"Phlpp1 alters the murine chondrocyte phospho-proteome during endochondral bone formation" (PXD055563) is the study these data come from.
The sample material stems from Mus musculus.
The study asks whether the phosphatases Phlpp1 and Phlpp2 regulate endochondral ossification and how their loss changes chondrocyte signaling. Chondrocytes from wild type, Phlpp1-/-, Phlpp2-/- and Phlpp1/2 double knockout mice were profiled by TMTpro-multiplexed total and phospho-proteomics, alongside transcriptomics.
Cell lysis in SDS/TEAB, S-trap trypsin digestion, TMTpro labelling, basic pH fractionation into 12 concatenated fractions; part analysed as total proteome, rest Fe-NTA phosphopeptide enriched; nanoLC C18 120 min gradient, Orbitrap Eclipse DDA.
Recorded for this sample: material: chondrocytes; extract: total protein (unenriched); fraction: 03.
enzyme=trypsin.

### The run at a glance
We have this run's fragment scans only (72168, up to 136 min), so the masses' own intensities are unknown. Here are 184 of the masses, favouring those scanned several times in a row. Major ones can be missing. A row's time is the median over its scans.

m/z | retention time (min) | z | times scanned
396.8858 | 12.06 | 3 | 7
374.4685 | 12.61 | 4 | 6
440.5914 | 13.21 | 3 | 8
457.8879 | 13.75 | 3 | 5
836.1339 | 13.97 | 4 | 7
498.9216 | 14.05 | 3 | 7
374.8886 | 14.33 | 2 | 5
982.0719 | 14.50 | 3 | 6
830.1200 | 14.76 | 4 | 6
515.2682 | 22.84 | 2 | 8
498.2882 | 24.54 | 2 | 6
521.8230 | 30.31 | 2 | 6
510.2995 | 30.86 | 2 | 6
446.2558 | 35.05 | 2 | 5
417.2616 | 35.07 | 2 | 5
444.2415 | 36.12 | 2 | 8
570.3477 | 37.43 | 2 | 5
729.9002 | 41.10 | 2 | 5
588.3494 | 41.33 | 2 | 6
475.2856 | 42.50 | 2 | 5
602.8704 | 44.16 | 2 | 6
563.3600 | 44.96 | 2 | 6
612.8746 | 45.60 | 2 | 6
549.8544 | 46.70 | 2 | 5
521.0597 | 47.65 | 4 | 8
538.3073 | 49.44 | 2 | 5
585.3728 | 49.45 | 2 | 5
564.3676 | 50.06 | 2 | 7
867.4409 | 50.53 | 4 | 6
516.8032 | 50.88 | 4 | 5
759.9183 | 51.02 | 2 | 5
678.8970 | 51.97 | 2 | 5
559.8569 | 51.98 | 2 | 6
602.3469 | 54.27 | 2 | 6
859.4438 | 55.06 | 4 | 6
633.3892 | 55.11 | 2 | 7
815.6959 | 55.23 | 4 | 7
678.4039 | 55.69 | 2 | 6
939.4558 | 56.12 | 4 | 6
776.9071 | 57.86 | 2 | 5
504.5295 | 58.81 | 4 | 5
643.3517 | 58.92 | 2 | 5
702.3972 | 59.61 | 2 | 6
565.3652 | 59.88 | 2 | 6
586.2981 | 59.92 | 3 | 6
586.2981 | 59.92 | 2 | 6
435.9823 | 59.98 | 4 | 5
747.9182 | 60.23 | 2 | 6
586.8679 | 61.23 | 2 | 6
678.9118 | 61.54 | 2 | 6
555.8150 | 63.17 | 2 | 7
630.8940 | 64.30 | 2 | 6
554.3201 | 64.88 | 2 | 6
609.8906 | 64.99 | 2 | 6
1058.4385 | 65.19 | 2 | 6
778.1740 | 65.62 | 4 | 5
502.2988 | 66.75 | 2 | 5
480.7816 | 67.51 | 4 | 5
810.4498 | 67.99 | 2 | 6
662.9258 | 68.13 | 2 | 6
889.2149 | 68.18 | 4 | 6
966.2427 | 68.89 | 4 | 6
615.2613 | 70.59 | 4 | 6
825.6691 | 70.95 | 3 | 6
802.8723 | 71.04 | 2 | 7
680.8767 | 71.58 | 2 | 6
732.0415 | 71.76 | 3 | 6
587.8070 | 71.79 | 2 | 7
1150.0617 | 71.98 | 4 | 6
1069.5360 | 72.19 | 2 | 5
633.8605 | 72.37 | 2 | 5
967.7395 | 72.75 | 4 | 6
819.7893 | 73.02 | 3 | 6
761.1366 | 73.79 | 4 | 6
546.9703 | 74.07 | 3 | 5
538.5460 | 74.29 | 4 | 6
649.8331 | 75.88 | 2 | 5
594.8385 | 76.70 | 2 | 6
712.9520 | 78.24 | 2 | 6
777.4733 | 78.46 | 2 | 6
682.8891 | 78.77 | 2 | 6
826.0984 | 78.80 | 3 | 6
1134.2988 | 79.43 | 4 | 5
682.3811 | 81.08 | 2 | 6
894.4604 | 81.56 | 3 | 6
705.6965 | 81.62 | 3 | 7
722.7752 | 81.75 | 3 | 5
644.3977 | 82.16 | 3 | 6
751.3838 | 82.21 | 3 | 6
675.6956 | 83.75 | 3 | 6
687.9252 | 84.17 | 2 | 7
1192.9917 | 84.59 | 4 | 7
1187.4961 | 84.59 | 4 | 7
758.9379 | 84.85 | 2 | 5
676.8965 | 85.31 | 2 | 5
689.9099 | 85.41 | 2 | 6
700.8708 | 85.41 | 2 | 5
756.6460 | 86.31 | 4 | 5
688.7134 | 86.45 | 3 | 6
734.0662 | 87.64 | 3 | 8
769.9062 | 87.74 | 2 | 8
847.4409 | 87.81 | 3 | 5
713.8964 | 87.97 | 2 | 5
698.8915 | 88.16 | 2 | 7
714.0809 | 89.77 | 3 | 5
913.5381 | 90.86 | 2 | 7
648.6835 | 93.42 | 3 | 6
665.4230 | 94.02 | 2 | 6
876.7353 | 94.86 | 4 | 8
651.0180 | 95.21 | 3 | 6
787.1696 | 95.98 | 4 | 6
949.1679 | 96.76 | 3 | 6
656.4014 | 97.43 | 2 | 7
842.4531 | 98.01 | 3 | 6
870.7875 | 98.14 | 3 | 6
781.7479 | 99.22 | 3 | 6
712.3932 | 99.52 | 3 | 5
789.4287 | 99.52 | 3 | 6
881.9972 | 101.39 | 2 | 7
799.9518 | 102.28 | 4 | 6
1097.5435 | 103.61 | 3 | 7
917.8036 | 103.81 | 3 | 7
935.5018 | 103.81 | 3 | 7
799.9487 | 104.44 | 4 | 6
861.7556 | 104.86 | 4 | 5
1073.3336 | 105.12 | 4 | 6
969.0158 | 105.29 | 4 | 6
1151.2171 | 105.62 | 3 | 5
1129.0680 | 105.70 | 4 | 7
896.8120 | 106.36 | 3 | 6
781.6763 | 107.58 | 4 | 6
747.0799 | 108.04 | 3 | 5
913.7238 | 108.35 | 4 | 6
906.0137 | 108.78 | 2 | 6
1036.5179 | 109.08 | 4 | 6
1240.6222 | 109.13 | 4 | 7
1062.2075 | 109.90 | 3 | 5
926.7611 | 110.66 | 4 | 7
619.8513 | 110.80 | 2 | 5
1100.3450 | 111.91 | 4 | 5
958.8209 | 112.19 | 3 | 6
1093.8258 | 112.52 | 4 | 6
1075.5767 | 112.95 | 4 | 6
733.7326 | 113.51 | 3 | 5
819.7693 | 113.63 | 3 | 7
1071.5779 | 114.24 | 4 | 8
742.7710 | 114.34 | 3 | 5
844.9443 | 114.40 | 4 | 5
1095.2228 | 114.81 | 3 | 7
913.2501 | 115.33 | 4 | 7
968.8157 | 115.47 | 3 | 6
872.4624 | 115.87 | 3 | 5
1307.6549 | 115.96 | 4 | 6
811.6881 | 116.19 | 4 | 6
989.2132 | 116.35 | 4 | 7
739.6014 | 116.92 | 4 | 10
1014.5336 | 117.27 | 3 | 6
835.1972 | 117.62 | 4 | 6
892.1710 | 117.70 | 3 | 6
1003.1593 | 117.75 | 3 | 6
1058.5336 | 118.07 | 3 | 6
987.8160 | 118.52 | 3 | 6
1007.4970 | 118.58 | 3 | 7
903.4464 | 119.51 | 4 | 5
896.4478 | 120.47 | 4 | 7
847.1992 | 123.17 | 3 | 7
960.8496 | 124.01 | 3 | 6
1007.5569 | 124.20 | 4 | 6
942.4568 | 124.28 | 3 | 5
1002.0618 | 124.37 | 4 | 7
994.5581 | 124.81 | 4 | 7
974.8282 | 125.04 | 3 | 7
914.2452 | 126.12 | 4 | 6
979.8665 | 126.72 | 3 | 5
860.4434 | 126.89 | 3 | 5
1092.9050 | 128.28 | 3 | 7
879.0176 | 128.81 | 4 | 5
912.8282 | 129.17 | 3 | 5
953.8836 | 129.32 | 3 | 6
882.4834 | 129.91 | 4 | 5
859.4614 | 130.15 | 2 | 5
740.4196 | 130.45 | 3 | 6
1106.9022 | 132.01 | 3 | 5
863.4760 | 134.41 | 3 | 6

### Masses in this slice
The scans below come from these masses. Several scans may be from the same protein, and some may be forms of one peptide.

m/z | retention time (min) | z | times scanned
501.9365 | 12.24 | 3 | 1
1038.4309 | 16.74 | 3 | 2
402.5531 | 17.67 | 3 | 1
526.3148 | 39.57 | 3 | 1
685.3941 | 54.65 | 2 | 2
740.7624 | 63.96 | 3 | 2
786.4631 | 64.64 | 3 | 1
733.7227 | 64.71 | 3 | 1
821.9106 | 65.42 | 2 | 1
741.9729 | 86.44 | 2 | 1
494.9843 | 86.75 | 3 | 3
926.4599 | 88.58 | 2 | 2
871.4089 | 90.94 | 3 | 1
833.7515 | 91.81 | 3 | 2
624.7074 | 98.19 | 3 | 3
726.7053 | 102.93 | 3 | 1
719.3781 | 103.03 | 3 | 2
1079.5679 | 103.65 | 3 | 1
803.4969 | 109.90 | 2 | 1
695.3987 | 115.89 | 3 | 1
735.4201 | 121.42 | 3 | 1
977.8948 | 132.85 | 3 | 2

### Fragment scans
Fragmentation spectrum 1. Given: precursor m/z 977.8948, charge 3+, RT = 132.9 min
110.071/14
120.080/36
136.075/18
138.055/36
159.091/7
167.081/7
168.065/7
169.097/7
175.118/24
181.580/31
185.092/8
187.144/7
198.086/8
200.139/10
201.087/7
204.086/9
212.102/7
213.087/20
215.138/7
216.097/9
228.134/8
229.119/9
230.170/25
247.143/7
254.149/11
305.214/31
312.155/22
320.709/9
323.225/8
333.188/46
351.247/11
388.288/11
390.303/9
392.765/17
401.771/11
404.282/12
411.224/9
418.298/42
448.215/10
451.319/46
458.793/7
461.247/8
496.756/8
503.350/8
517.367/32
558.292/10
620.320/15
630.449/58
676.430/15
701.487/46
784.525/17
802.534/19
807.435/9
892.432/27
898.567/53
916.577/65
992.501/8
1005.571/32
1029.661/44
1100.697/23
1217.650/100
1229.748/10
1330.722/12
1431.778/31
Match: (tmtpro)-IVLATNIAETGITIPDVVFVIDTGR (confidence 99%)
Fragment ions: 120.08 = imm F; 175.12 = y1; 185.09 = internal-PD-CO; 187.14 = internal-IT-CO; 200.14 = internal-NI-CO; 201.09 = internal-AE; 213.09 = internal-PD; 215.14 = internal-IT; 216.10 = y4-NH3++; 228.13 = internal-NI; 229.12 = internal-ID; 247.14 = internal-VF; 305.21 = whole tag; 312.16 = internal-PDV; 333.19 = y3; 390.30 = a1; 411.22 = internal-PDVV; 418.30 = b1; 448.22 = y4; 517.37 = b2; 558.29 = internal-PDVVF; 630.45 = b3; 701.49 = b4; 784.53 = b5-H2O; 802.53 = b5; 807.44 = y7; 898.57 = b6-H2O; 916.58 = b6; 1005.57 = y9; 1029.66 = b7; 1100.70 = b8; 1217.65 = y11; 1229.75 = b9; 1330.72 = y12; 1431.78 = y13

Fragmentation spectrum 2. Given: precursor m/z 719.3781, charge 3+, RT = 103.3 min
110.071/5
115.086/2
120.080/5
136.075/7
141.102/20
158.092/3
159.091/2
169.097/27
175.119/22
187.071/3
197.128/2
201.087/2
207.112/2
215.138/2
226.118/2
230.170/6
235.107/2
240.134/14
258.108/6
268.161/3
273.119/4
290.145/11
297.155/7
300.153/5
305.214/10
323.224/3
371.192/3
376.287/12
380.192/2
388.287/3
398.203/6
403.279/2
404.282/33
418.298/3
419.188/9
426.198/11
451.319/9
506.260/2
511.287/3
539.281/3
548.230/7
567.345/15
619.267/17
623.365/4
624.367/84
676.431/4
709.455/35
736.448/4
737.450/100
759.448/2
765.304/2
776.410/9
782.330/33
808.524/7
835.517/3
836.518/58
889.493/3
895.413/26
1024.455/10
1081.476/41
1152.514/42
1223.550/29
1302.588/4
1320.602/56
Match: (tmtpro)-VYGLVPAAGELYAEEDR (confidence 99%)
Fragment ions: 136.08 = imm Y; 141.10 = internal-PA-CO; 158.09 = y1-NH3; 169.10 = internal-PA; 175.12 = y1; 187.07 = internal-GE; 197.13 = internal-VP; 201.09 = internal-AE; 207.11 = internal-YA-CO; 235.11 = internal-YA; 240.13 = internal-PAA; 258.11 = internal-AGE; 273.12 = y2-NH3; 290.15 = y2; 297.16 = internal-PAAG; 300.15 = internal-GEL; 305.21 = whole tag; 371.19 = internal-AGEL; 376.29 = a1; 404.28 = b1; 419.19 = y3; 426.20 = internal-PAAGE; 539.28 = internal-PAAGEL; 548.23 = y4; 567.35 = b2; 619.27 = y5; 624.37 = b3; 709.46 = a4; 737.45 = b4; 765.30 = y6-NH3; 782.33 = y6; 808.52 = a5; 836.52 = b5; 895.41 = y7; 1024.46 = y8; 1081.48 = y9; 1152.51 = y10; 1223.55 = y11; 1302.59 = y12-H2O; 1320.60 = y12

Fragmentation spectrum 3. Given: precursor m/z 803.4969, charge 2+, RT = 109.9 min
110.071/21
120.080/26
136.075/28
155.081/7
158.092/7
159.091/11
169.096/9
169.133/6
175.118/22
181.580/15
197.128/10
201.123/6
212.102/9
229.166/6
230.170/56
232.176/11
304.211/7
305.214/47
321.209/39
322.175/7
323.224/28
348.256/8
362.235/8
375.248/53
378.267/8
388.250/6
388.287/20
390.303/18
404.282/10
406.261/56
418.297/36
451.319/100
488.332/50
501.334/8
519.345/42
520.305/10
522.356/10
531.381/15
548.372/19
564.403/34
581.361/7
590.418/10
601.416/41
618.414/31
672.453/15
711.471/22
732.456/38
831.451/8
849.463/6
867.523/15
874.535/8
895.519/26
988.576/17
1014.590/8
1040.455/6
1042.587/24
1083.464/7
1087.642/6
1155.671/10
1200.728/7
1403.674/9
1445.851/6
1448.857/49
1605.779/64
Match: (tmtpro)-TLVNYFLK(tmtpro) (confidence 99%)
Fragment ions: 120.08 = imm F; 136.08 = imm Y; 305.21 = whole tag; 378.27 = a1; 406.26 = b1; 451.32 = y1; 501.33 = b2-H2O; 519.35 = b2; 564.40 = y2; 590.42 = a3; 618.41 = b3; 711.47 = y3; 732.46 = b4; 867.52 = a5; 874.54 = y4; 895.52 = b5; 988.58 = y5; 1014.59 = a6; 1042.59 = b6; 1087.64 = y6; 1155.67 = b7; 1200.73 = y7

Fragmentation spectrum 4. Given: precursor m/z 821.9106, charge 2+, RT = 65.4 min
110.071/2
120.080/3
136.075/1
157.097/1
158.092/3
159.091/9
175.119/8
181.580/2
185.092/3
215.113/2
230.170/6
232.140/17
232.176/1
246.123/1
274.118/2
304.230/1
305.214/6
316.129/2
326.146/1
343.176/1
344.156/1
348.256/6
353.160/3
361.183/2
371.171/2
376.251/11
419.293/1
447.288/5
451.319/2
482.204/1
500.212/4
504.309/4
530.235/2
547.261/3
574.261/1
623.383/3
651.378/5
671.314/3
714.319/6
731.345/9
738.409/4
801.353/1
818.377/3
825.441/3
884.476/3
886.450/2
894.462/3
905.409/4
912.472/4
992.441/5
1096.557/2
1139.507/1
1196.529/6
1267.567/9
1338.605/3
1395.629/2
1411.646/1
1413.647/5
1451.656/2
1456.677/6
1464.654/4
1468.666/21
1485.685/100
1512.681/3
Match: (tmtpro)-AAGFSSSPSWEGR (confidence 99%)
Fragment ions: 120.08 = imm F; 157.10 = internal-SP-CO; 158.09 = y1-NH3; 159.09 = imm W; 175.12 = y1; 185.09 = internal-SP; 215.11 = y2-NH3; 232.14 = y2; 246.12 = internal-SW-CO; 274.12 = internal-SW; 305.21 = whole tag; 316.13 = internal-WE; 343.18 = y3-H2O; 344.16 = y3-NH3; 348.26 = a1; 353.16 = internal-PSW-H2O; 361.18 = y3; 371.17 = internal-PSW; 376.25 = b1; 419.29 = a2; 447.29 = b2; 500.21 = internal-PSWE; 504.31 = b3; 530.24 = y4-NH3; 547.26 = y4; 623.38 = a4; 651.38 = b4; 714.32 = y6-NH3; 731.35 = y6; 738.41 = b5; 801.35 = y7-NH3; 818.38 = y7; 825.44 = b6; 884.48 = a7; 894.46 = b7-H2O; 905.41 = y8; 912.47 = b7; 992.44 = y9; 1096.56 = b9; 1139.51 = y10; 1196.53 = y11; 1267.57 = y12

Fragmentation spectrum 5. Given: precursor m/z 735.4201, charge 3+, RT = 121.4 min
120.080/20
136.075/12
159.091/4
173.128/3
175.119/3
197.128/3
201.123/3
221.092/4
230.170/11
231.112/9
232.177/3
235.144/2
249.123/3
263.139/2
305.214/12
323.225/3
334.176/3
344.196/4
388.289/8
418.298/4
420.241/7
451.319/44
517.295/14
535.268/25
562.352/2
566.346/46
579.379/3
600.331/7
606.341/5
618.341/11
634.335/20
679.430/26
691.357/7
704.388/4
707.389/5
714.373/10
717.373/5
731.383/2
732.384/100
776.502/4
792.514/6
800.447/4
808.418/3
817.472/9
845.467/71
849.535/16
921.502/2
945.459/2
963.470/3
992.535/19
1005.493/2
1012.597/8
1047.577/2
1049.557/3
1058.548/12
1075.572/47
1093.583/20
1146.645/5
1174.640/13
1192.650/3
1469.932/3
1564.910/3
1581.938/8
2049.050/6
Match: (tmtpro)-PDTNIFTVYGLLDK(tmtpro) (confidence 90%); else (tmtpro)-DPTNIFTVYGLLDK(tmtpro) (confidence 5%)
Two adjacent residues could be the other way round.
Fragment ions, assuming the first: 120.08 = imm F; 136.08 = imm Y; 173.13 = internal-TV-CO; 201.12 = internal-TV; 221.09 = internal-YG; 231.11 = internal-FT-H2O; 235.14 = internal-VY-CO; 249.12 = internal-FT; 263.14 = internal-VY; 305.21 = whole tag; 334.18 = internal-YGL; 451.32 = y1; 517.30 = b2; 566.35 = y2; 600.33 = b3-H2O; 618.34 = b3; 679.43 = y3; 704.39 = a4; 714.37 = b4-H2O; 732.38 = b4; 792.51 = y4; 817.47 = a5; 845.47 = b5; 849.54 = y5; 992.54 = b6; 1012.60 = y6; 1075.57 = b7-H2O; 1093.58 = b7; 1174.64 = b8-H2O; 1192.65 = b8

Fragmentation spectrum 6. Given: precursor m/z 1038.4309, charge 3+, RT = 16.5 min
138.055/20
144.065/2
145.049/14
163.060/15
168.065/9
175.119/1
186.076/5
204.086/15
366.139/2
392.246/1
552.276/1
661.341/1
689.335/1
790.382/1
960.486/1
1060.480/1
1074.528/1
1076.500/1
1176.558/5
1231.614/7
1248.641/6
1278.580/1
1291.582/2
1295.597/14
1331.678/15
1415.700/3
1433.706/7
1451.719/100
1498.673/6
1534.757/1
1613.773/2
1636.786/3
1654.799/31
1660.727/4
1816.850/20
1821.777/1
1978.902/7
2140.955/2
Match: (tmtpro)-SC(cam)HTGIN(HexNAc2Hex9)R (confidence 90%)
Fragment ions: 138.06 = ox HexNAc fragment; 144.07 = ox HexNAc fragment; 168.07 = ox HexNAc-2H2O; 175.12 = y1; 186.08 = ox HexNAc-H2O; 204.09 = ox HexNAc; 366.14 = ox HexHexNAc; 392.25 = b1; 552.28 = b2; 661.34 = a3; 689.34 = b3; 790.38 = b4; 960.49 = b6; 1074.53 = b7; 1248.64 = Y0; 1451.72 = Y1; 1654.80 = Y2; 1816.85 = Y3; 1978.90 = Y4; 2140.96 = Y5

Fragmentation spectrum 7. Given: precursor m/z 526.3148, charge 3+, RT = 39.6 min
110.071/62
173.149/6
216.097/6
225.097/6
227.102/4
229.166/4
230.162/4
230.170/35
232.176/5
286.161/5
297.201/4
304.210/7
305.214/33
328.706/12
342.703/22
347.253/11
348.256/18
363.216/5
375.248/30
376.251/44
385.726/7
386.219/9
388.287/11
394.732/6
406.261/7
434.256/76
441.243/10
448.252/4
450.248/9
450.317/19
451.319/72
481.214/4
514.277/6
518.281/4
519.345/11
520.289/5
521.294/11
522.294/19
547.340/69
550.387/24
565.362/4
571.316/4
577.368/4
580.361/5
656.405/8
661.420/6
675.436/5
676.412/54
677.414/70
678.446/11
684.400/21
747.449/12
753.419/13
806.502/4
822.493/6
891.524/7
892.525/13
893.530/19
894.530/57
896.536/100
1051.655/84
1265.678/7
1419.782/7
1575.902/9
Match: (tmtpro)-EIHSQQVK(tmtpro) (confidence 99%)
Fragment ions: 110.07 = imm H; 305.21 = whole tag; 342.70 = b3++; 386.22 = b4++; 406.26 = a1; 434.26 = b1; 441.24 = b5-H2O++; 450.25 = b5++; 451.32 = y1; 481.21 = internal-HSQQ; 514.28 = b6++; 519.35 = a2; 547.34 = b2; 550.39 = y2; 656.41 = a3; 661.42 = y3-NH3; 678.45 = y3; 684.40 = b3; 753.42 = b4-H2O; 806.50 = y4; 893.53 = y5

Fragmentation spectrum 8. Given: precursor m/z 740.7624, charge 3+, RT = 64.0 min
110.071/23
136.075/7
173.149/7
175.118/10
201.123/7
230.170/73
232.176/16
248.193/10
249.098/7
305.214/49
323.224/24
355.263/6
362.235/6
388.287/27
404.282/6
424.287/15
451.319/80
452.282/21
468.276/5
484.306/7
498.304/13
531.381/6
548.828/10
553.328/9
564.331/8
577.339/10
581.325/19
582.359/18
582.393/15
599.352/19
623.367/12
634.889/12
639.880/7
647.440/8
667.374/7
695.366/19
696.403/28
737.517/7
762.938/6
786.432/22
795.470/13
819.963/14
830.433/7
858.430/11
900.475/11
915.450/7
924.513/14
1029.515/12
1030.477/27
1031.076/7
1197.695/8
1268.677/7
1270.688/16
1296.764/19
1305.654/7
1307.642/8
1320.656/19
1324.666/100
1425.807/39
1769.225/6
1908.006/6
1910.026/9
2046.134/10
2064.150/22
Match: (tmtpro)-K(tmtpro)EETTVEVNMK(tmtpro) (confidence 99%)
Fragment ions: 305.21 = whole tag; 451.32 = y1; 498.30 = b3++; 548.83 = b4++; 582.36 = y2; 599.35 = b5++; 639.88 = b6-H2O++; 696.40 = y3; 737.52 = b1; 762.94 = b8++; 795.47 = y4; 819.96 = b9++; 924.51 = y5; 1197.70 = b5; 1296.76 = b6; 1425.81 = b7
Probable co-eluting peptide: (tmtpro)-FENYGDK(tmtpro) [z=2] - 581.33 = b2; 623.37 = y3; 695.37 = b3; 786.43 = y4; 858.43 = b4; 900.48 = y5; 915.45 = b5; 1029.52 = y6; 1030.48 = b6

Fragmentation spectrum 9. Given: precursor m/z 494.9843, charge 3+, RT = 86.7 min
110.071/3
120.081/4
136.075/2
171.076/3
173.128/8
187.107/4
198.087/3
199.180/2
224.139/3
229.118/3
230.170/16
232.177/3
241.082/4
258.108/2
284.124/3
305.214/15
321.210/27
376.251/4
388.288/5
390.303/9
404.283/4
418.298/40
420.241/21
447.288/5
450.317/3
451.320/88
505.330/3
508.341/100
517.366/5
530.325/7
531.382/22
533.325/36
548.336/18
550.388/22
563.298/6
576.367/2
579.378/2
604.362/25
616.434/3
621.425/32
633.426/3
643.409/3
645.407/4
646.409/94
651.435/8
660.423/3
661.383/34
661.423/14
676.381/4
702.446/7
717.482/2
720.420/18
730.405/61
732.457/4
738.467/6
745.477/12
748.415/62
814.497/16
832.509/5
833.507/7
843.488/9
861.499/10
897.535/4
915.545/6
Match: (tmtpro)-IIDVSTVK(tmtpro) (confidence 99%)
Fragment ions: 305.21 = whole tag; 390.30 = a1; 418.30 = b1; 451.32 = y1; 531.38 = b2; 533.33 = y7++; 550.39 = y2; 633.43 = y3-H2O; 646.41 = b3; 651.44 = y3; 717.48 = a4; 738.47 = y4; 745.48 = b4; 814.50 = b5-H2O; 832.51 = b5; 915.55 = b6-H2O

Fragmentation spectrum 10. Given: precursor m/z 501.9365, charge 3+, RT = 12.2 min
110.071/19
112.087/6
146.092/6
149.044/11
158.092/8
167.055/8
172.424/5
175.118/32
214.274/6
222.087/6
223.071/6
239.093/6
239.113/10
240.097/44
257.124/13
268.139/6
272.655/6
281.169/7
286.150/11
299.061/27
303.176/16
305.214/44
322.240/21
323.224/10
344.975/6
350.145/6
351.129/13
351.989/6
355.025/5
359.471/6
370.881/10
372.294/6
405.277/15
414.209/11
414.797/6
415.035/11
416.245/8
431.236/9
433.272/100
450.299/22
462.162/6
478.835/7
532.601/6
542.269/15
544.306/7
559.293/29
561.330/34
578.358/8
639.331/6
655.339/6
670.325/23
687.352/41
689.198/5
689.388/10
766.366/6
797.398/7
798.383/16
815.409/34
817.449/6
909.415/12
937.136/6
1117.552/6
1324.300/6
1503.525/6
Match: (tmtpro)-QQQQQQQQR (confidence 99%)
Fragment ions: 112.09 = imm R-NH3; 158.09 = y1-NH3; 175.12 = y1; 257.12 = internal-QQ; 286.15 = y2-NH3; 303.18 = y2; 305.21 = whole tag; 405.28 = a1; 414.21 = y3-NH3; 431.24 = y3; 433.27 = b1; 542.27 = y4-NH3; 544.31 = b2-NH3; 559.29 = y4; 561.33 = b2; 670.33 = y5-NH3; 687.35 = y5; 689.39 = b3; 798.38 = y6-NH3; 815.41 = y6; 817.45 = b4

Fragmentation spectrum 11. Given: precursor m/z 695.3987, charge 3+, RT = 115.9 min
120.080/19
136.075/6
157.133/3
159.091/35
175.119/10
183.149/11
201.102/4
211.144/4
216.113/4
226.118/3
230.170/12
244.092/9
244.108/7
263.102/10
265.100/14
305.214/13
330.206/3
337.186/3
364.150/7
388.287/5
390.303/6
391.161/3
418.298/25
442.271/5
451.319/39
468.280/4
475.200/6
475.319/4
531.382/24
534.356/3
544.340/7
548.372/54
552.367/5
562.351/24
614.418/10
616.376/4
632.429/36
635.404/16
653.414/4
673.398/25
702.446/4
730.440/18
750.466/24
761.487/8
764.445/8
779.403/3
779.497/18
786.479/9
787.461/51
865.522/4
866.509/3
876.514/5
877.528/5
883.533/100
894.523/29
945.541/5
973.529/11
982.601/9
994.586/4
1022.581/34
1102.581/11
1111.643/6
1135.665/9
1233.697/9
Match: (tmtpro)-LGSPAGWEVPIGSLIQR (confidence 99%)
Fragment ions: 159.09 = imm W; 175.12 = y1; 183.15 = internal-PI-CO; 211.14 = internal-PI; 216.11 = internal-GW-CO; 226.12 = internal-PAG; 244.11 = internal-GW; 305.21 = whole tag; 390.30 = a1; 418.30 = b1; 442.27 = y8++; 468.28 = internal-PIGSL; 475.32 = b2; 534.36 = a3; 544.34 = b3-H2O; 562.35 = b3; 616.38 = y5; 673.40 = y6; 702.45 = a5; 730.44 = b5; 786.48 = y7; 787.46 = b6; 865.52 = y8-H2O; 866.51 = y8-NH3; 883.53 = y8; 982.60 = y9; 1102.58 = b8; 1111.64 = y10

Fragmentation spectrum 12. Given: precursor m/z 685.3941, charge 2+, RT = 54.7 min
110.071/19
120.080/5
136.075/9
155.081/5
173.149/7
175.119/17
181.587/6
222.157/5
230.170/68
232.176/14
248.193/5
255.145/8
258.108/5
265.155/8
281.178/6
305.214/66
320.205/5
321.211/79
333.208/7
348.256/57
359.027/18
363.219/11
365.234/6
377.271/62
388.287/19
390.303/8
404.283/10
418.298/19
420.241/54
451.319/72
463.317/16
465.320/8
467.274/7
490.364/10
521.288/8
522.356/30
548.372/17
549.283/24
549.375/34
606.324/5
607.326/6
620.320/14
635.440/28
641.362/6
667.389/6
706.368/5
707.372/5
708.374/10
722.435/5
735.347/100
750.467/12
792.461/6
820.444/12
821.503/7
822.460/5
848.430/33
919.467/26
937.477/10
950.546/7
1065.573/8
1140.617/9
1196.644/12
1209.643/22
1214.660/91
Match: (tmtpro)-DEADLAK(tmtpro) (confidence 99%)
Fragment ions: 305.21 = whole tag; 420.24 = b1; 451.32 = y1; 521.29 = a2; 522.36 = y2; 549.28 = b2; 620.32 = b3; 635.44 = y3; 735.35 = b4; 750.47 = y4; 821.50 = y5; 848.43 = b5; 919.47 = b6; 950.55 = y6

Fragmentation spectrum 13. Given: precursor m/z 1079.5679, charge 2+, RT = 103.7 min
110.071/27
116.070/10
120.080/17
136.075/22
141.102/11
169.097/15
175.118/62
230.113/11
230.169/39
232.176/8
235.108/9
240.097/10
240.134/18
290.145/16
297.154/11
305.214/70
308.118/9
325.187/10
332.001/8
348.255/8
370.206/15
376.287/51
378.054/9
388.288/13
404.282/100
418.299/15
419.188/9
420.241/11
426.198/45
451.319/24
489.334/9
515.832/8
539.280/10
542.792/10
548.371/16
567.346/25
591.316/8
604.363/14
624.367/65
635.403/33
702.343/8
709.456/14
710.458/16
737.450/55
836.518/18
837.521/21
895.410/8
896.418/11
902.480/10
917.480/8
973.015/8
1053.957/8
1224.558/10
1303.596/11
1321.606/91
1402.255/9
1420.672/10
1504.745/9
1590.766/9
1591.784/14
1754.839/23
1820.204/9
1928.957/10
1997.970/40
Match: (tmtpro)-VYGLVPAAGELYAEEDR isolated at M+2 (confidence 99%)
Fragment ions: 136.08 = imm Y; 175.12 = y1; 240.13 = internal-PAA; 290.15 = y2; 297.15 = internal-PAAG; 305.21 = whole tag; 376.29 = a1; 404.28 = b1; 419.19 = y3; 426.20 = internal-PAAGE; 539.28 = internal-PAAGEL; 567.35 = b2; 624.37 = b3; 709.46 = a4; 710.46 = a4 iso1; 737.45 = b4; 836.52 = b5; 837.52 = b5 iso1; 895.41 = y7; 896.42 = y7 iso1

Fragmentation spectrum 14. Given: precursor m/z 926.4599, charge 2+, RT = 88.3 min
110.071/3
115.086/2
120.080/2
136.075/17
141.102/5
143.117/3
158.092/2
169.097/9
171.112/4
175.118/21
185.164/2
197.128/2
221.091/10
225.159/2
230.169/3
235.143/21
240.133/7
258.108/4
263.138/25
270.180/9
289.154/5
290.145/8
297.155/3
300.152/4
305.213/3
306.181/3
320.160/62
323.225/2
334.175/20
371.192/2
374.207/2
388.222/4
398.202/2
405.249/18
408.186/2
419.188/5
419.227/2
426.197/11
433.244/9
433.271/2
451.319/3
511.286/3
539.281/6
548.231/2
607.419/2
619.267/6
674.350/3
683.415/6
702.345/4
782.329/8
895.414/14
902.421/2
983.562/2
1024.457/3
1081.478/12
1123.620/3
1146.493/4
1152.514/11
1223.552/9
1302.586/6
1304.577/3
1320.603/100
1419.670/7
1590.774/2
Relative to scan 2, this peptide measures about 304.21 Da lighter. Shared peaks include that scan's y5, y6, y7, y8, y9, y10, y11 and y12. Shifted by that mass: that scan's b2 to 263.14, b3 to 320.16, b4 to 433.24.
Match: VYGLVPAAGELYAEEDR (confidence 99%)
Fragment ions: 136.08 = imm Y; 141.10 = internal-PA-CO; 143.12 = internal-GL-CO; 158.09 = y1-NH3; 169.10 = internal-PA; 171.11 = internal-GL; 175.12 = y1; 197.13 = internal-VP; 221.09 = internal-YG; 235.14 = a2; 240.13 = internal-PAA; 258.11 = internal-AGE; 263.14 = b2; 270.18 = internal-GLV; 290.15 = y2; 297.16 = internal-PAAG; 320.16 = b3; 334.18 = internal-YGL; 371.19 = internal-AGEL; 405.25 = a4; 419.19 = y3; 426.20 = internal-PAAGE; 433.24 = b4; 539.28 = internal-PAAGEL; 548.23 = y4; 619.27 = y5; 782.33 = y6; 895.41 = y7; 1024.46 = y8; 1081.48 = y9; 1152.51 = y10; 1223.55 = y11; 1302.59 = y12-H2O; 1320.60 = y12; 1419.67 = y13

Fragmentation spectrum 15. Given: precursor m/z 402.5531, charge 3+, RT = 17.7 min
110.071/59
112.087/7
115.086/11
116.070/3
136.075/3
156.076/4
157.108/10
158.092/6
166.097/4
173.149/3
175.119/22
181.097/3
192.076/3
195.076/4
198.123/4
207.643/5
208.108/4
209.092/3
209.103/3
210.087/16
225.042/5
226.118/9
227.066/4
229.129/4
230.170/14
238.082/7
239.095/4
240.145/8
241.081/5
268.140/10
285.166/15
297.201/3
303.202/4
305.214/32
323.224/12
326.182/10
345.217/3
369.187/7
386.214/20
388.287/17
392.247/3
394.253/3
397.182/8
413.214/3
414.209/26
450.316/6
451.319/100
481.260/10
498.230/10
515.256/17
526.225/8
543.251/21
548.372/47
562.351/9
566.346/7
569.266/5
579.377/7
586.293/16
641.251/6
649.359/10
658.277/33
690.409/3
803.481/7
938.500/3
Match: RQEEDPK(tmtpro) (confidence 98%)
Fragment ions: 112.09 = imm R-NH3; 268.14 = b2-NH3; 285.17 = b2; 305.21 = whole tag; 386.21 = a3; 397.18 = b3-NH3; 414.21 = b3; 451.32 = y1; 515.26 = a4; 526.23 = b4-NH3; 543.25 = b4; 548.37 = y2; 641.25 = b5-NH3; 658.28 = b5

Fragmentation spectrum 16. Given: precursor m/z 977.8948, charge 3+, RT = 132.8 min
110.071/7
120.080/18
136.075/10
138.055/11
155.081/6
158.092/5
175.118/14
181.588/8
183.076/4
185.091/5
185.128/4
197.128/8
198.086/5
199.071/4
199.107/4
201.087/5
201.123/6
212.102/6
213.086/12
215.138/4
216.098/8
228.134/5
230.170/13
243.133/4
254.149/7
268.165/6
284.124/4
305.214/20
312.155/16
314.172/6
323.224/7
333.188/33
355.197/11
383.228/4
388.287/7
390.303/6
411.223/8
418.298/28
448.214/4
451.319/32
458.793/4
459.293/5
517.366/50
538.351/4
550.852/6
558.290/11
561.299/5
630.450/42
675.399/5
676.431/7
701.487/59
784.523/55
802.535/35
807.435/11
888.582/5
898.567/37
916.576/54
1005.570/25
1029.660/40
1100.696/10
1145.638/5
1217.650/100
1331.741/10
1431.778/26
The same precursor as scan 1 and at about the same time. The peaks in common include that scan's b8, y1, y3, y4, y7, y9, y11 and y13.
Match: (tmtpro)-IVLATNIAETGITIPDVVFVIDTGR (confidence 99%)
Fragment ions: 120.08 = imm F; 158.09 = y1-NH3; 175.12 = y1; 183.08 = internal-AE-H2O; 185.09 = internal-PD-CO; 185.13 = internal-LA; 197.13 = internal-IT-H2O; 201.09 = internal-AE; 213.09 = internal-PD; 215.14 = internal-IT; 216.10 = y4-NH3++; 228.13 = internal-NI; 305.21 = whole tag; 312.16 = internal-PDV; 314.17 = internal-IAE; 333.19 = y3; 390.30 = a1; 411.22 = internal-PDVV; 418.30 = b1; 448.21 = y4; 459.29 = internal-VFVI; 517.37 = b2; 558.29 = internal-PDVVF; 561.30 = y5; 630.45 = b3; 701.49 = b4; 784.52 = b5-H2O; 802.54 = b5; 807.44 = y7; 888.58 = a6; 898.57 = b6-H2O; 916.58 = b6; 1005.57 = y9; 1029.66 = b7; 1100.70 = b8; 1217.65 = y11; 1431.78 = y13

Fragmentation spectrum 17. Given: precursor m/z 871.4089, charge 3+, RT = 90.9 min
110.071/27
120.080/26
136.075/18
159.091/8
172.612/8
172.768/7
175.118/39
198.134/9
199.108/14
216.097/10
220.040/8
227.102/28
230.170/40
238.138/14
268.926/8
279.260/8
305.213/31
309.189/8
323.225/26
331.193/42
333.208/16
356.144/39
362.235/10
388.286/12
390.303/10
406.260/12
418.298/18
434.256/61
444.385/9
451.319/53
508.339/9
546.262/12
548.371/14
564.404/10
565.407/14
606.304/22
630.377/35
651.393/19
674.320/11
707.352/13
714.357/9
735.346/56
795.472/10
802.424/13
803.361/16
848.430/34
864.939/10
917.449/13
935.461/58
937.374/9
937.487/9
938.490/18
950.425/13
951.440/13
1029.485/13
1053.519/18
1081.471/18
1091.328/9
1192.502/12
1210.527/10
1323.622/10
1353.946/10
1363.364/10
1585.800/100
Match: (tmtpro)-GEDELSPEEIQMFEQENQR (confidence 99%)
Fragment ions: 120.08 = imm F; 175.12 = y1; 305.21 = whole tag; 356.14 = internal-PEE; 362.24 = b1; 546.26 = y4; 606.30 = b3; 674.32 = y5; 707.35 = a4; 735.35 = b4; 803.36 = y6; 848.43 = b5; 917.45 = b6-H2O; 935.46 = b6; 950.43 = y7; 1081.47 = y8; 1192.50 = y9-NH3

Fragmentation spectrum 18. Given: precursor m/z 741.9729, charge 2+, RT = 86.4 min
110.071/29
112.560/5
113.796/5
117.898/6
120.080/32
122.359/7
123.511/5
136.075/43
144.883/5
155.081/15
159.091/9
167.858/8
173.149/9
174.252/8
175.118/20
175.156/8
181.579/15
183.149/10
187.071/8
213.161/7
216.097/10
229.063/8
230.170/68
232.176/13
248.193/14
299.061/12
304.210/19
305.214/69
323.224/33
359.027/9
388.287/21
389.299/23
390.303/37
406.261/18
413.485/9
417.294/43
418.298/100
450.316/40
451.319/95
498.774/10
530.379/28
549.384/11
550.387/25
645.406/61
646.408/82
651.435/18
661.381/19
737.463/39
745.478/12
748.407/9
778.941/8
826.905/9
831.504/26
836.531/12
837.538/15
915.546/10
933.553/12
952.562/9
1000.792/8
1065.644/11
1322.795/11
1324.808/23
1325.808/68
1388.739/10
The same neutral mass as scan 9, in a different charge state and at about the same time. Recurring here: scan 9's b1, b3, b4, y1, y2 and y3.
Match: (tmtpro)-IIDVSTVK(tmtpro) (confidence 99%)
Fragment ions: 305.21 = whole tag; 390.30 = a1; 418.30 = b1; 451.32 = y1; 550.39 = y2; 646.41 = b3; 651.44 = y3; 745.48 = b4; 837.54 = y5; 915.55 = b6-H2O; 933.55 = b6; 952.56 = y6; 1065.64 = y7

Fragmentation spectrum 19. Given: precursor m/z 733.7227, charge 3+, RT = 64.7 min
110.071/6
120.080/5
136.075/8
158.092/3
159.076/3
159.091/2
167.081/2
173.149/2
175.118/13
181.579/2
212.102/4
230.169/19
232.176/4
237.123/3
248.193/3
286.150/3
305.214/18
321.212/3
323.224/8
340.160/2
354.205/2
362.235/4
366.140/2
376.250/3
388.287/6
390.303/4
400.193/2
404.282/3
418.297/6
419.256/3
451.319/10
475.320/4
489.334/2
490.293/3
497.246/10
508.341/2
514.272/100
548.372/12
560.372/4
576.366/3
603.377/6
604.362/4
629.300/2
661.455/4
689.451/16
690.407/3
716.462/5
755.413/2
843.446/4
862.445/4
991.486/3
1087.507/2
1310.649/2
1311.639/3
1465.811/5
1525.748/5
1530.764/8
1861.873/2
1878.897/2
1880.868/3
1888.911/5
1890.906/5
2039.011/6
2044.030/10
Match: (tmtpro)-GLEEEEK(tmtpro)FDPNQR (confidence 99%)
Fragment ions: 120.08 = imm F; 158.09 = y1-NH3; 175.12 = y1; 286.15 = y2-NH3; 305.21 = whole tag; 340.16 = internal-PNQ; 362.24 = b1; 400.19 = y3-NH3; 475.32 = b2; 497.25 = y4-NH3; 514.27 = y4; 576.37 = a3; 604.36 = b3; 629.30 = y5; 843.45 = b9++; 862.45 = b5; 991.49 = b6

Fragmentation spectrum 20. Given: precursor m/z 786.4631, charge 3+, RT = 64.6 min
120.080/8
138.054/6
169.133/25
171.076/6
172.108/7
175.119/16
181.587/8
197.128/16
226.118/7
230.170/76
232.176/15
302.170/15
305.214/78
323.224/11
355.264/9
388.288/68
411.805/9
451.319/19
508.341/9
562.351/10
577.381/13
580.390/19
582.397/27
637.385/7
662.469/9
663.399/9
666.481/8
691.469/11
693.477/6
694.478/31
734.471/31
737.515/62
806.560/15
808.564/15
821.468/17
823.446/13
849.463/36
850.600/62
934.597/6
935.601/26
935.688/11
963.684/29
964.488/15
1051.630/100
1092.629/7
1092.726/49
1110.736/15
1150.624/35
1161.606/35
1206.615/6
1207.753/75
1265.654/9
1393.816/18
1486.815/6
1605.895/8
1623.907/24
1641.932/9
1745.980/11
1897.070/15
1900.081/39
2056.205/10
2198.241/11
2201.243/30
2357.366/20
Match: (tmtpro)-K(tmtpro)IIEN(deam)GETEK(tmtpro)PVS (confidence 99%)
Fragment ions: 302.17 = y3; 305.21 = whole tag; 663.40 = internal-TEK(tmtpro); 734.47 = y4; 737.52 = b1; 850.60 = b2; 935.69 = a3; 963.68 = b3; 1092.73 = b4; 1150.62 = y8; 1207.75 = b5; 1265.65 = y9; 1393.82 = b7; 1605.90 = b9-H2O; 1623.91 = b9; 2056.21 = b10; 2357.37 = precursor

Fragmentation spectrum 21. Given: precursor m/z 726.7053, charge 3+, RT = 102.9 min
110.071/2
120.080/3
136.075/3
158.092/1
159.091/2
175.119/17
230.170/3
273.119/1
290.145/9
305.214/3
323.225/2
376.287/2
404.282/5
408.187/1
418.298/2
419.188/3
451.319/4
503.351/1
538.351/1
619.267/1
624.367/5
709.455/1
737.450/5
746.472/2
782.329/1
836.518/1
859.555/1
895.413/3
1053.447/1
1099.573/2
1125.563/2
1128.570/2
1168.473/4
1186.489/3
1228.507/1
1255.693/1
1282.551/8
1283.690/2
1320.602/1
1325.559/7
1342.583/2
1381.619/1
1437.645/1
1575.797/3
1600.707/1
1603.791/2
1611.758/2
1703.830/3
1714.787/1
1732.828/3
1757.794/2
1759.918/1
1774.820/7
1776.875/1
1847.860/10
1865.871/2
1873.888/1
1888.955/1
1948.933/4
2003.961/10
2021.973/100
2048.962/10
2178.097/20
Against scan 2, the neutral mass is about 21.98 Da heavier. The peaks in common include that scan's b4, b5, y1, y2, y3, y5, y6 and y7. Moved by the same mass: that scan's y12 to 1342.58.
Match: (tmtpro)-VYGLVPAAGELYAEEDR and a sodium ion in place of a proton (+21.982 Da), position not fixed by the fragments (confidence 90%)
Fragment ions: 136.08 = imm Y; 158.09 = y1-NH3; 175.12 = y1; 273.12 = y2-NH3; 290.15 = y2; 305.21 = whole tag; 376.29 = a1; 404.28 = b1; 419.19 = y3; 619.27 = y5; 624.37 = b3; 709.46 = a4; 737.45 = b4; 782.33 = y6; 836.52 = b5; 895.41 = y7; 1228.51 = y11-NH3; 1255.69 = a10; 1283.69 = b10; 1325.56 = y12-NH3; 1342.58 = y12; 1611.76 = y15; 1757.79 = y16-NH3; 1759.92 = b14; 1774.82 = y16; 1888.96 = b15; 2178.10 = precursor

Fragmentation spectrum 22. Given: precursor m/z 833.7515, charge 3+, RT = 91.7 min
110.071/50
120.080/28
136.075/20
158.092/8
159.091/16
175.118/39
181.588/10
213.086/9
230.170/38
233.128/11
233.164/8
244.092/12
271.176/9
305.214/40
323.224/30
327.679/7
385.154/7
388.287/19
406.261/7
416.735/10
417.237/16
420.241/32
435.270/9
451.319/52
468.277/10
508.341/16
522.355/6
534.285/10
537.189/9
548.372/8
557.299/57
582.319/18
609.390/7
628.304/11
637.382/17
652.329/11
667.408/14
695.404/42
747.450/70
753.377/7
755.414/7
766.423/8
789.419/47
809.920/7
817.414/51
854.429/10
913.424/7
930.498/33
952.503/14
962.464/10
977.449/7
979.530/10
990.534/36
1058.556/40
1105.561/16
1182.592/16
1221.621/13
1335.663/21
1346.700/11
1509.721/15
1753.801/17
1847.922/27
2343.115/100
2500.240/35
Match: (tmtpro)-MTDTERDQIDQDAQIFIR (confidence 90%)
Fragment ions: 120.08 = imm F; 158.09 = y1-NH3; 175.12 = y1; 271.18 = y2-NH3; 305.21 = whole tag; 435.27 = y3; 652.33 = b3; 747.45 = y6; 753.38 = b4; 990.53 = y8; 1105.56 = y9; 1346.70 = y11; 1509.72 = b10; 1847.92 = y15
Probable co-eluting peptide: (tmtpro)-DHPYIQYNVLWEEGK(tmtpro) [z=3] - 451.32 = y1; 508.34 = y2; 557.30 = b2; 637.38 = y3; 766.42 = y4; 817.41 = b4; 930.50 = b5; 952.50 = y5; 1058.56 = b6; 1221.62 = b7; 1335.66 = b8

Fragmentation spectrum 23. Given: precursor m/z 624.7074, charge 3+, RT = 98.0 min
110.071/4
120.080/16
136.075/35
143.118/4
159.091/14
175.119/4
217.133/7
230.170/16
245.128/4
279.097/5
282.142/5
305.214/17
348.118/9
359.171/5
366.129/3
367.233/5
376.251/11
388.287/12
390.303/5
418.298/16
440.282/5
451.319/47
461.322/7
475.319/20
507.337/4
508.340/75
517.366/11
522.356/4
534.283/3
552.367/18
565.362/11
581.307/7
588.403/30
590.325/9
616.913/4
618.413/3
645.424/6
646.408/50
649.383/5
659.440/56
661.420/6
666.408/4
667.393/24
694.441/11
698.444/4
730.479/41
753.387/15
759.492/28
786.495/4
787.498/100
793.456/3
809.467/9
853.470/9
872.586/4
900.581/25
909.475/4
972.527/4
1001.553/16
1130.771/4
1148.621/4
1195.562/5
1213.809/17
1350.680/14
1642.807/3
Match: (tmtpro)-AVLAAGLYDSVGK(tmtpro) (confidence 99%)
Fragment ions: 136.08 = imm Y; 279.10 = internal-YD; 305.21 = whole tag; 348.12 = internal-YDS-H2O; 366.13 = internal-YDS; 376.25 = b1; 451.32 = y1; 475.32 = b2; 508.34 = y2; 588.40 = b3; 659.44 = b4; 694.44 = y4; 730.48 = b5; 787.50 = b6; 809.47 = y5; 872.59 = a7; 900.58 = b7; 972.53 = y6

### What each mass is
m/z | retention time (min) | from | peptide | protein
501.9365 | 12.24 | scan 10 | (tmtpro)-QQQQQQQQR | Dhx29 (or a close relative)
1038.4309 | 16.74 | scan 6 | (tmtpro)-SC(cam)HTGIN(HexNAc2Hex9)R | Meltf
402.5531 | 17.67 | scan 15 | RQEEDPK(tmtpro) | Dhx29
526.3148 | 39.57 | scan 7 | (tmtpro)-EIHSQQVK(tmtpro) | Stx18
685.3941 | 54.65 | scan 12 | (tmtpro)-DEADLAK(tmtpro) | Dhx29
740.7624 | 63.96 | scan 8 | (tmtpro)-K(tmtpro)EETTVEVNMK(tmtpro) | Dhx29
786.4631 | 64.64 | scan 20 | (tmtpro)-K(tmtpro)IIEN(deam)GETEK(tmtpro)PVS | Rexo2
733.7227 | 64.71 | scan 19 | (tmtpro)-GLEEEEK(tmtpro)FDPNQR | Dhx29
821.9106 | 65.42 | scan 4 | (tmtpro)-AAGFSSSPSWEGR | Dhx29
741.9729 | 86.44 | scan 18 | (tmtpro)-IIDVSTVK(tmtpro) | Rexo2
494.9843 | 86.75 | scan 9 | (tmtpro)-IIDVSTVK(tmtpro) | Rexo2
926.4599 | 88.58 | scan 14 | VYGLVPAAGELYAEEDR | Meltf
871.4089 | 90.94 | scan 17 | (tmtpro)-GEDELSPEEIQMFEQENQR | Stx18
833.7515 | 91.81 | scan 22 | (tmtpro)-MTDTERDQIDQDAQIFIR | Stx18
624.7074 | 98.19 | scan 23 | (tmtpro)-AVLAAGLYDSVGK(tmtpro) | Dhx29
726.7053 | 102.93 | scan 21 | (tmtpro)-VYGLVPAAGELYAEEDR plus a sodium ion in place of a proton (+21.982 Da), site not determined | Meltf
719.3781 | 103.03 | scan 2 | (tmtpro)-VYGLVPAAGELYAEEDR | Meltf
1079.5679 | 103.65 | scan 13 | (tmtpro)-VYGLVPAAGELYAEEDR isolated at M+2 | Meltf
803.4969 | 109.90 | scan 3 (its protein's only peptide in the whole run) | (tmtpro)-TLVNYFLK(tmtpro) | Man2b1 (rests on one peptide)
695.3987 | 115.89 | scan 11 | (tmtpro)-LGSPAGWEVPIGSLIQR | Meltf
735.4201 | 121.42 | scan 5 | (tmtpro)-PDTNIFTVYGLLDK(tmtpro) | Meltf
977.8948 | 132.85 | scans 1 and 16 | (tmtpro)-IVLATNIAETGITIPDVVFVIDTGR | Dhx29

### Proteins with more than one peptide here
- Scans 1, 4, 8, 10, 12, 15, 16, 19 and 23: 8 peptides of ATP-dependent RNA helicase DHX29 (Dhx29, Q6PGC1). These scans cover residues 207-213, 218-228, 249-261, 500-508, 925-949, 1118-1124, 1186-1198 and 1214-1226 of its 1365 residues. 1 of the peptides could also come from a close relative.
- Scans 2, 5, 6, 11, 13, 14 and 21: 4 peptides of Melanotransferrin (Meltf, Q9R0R1). These scans cover residues 129-136, 431-447, 480-496 and 631-644 of its 738 residues.
- Scans 7, 17 and 22: 3 peptides of Syntaxin-18 (Stx18, Q8VDS8). These scans cover residues 88-105, 121-128 and 222-240 of its 334 residues.
- Scans 9, 18 and 20: 2 peptides of Oligoribonuclease, mitochondrial (Rexo2, Q9D8S4). These scans cover residues 166-173 and 225-237 of its 237 residues.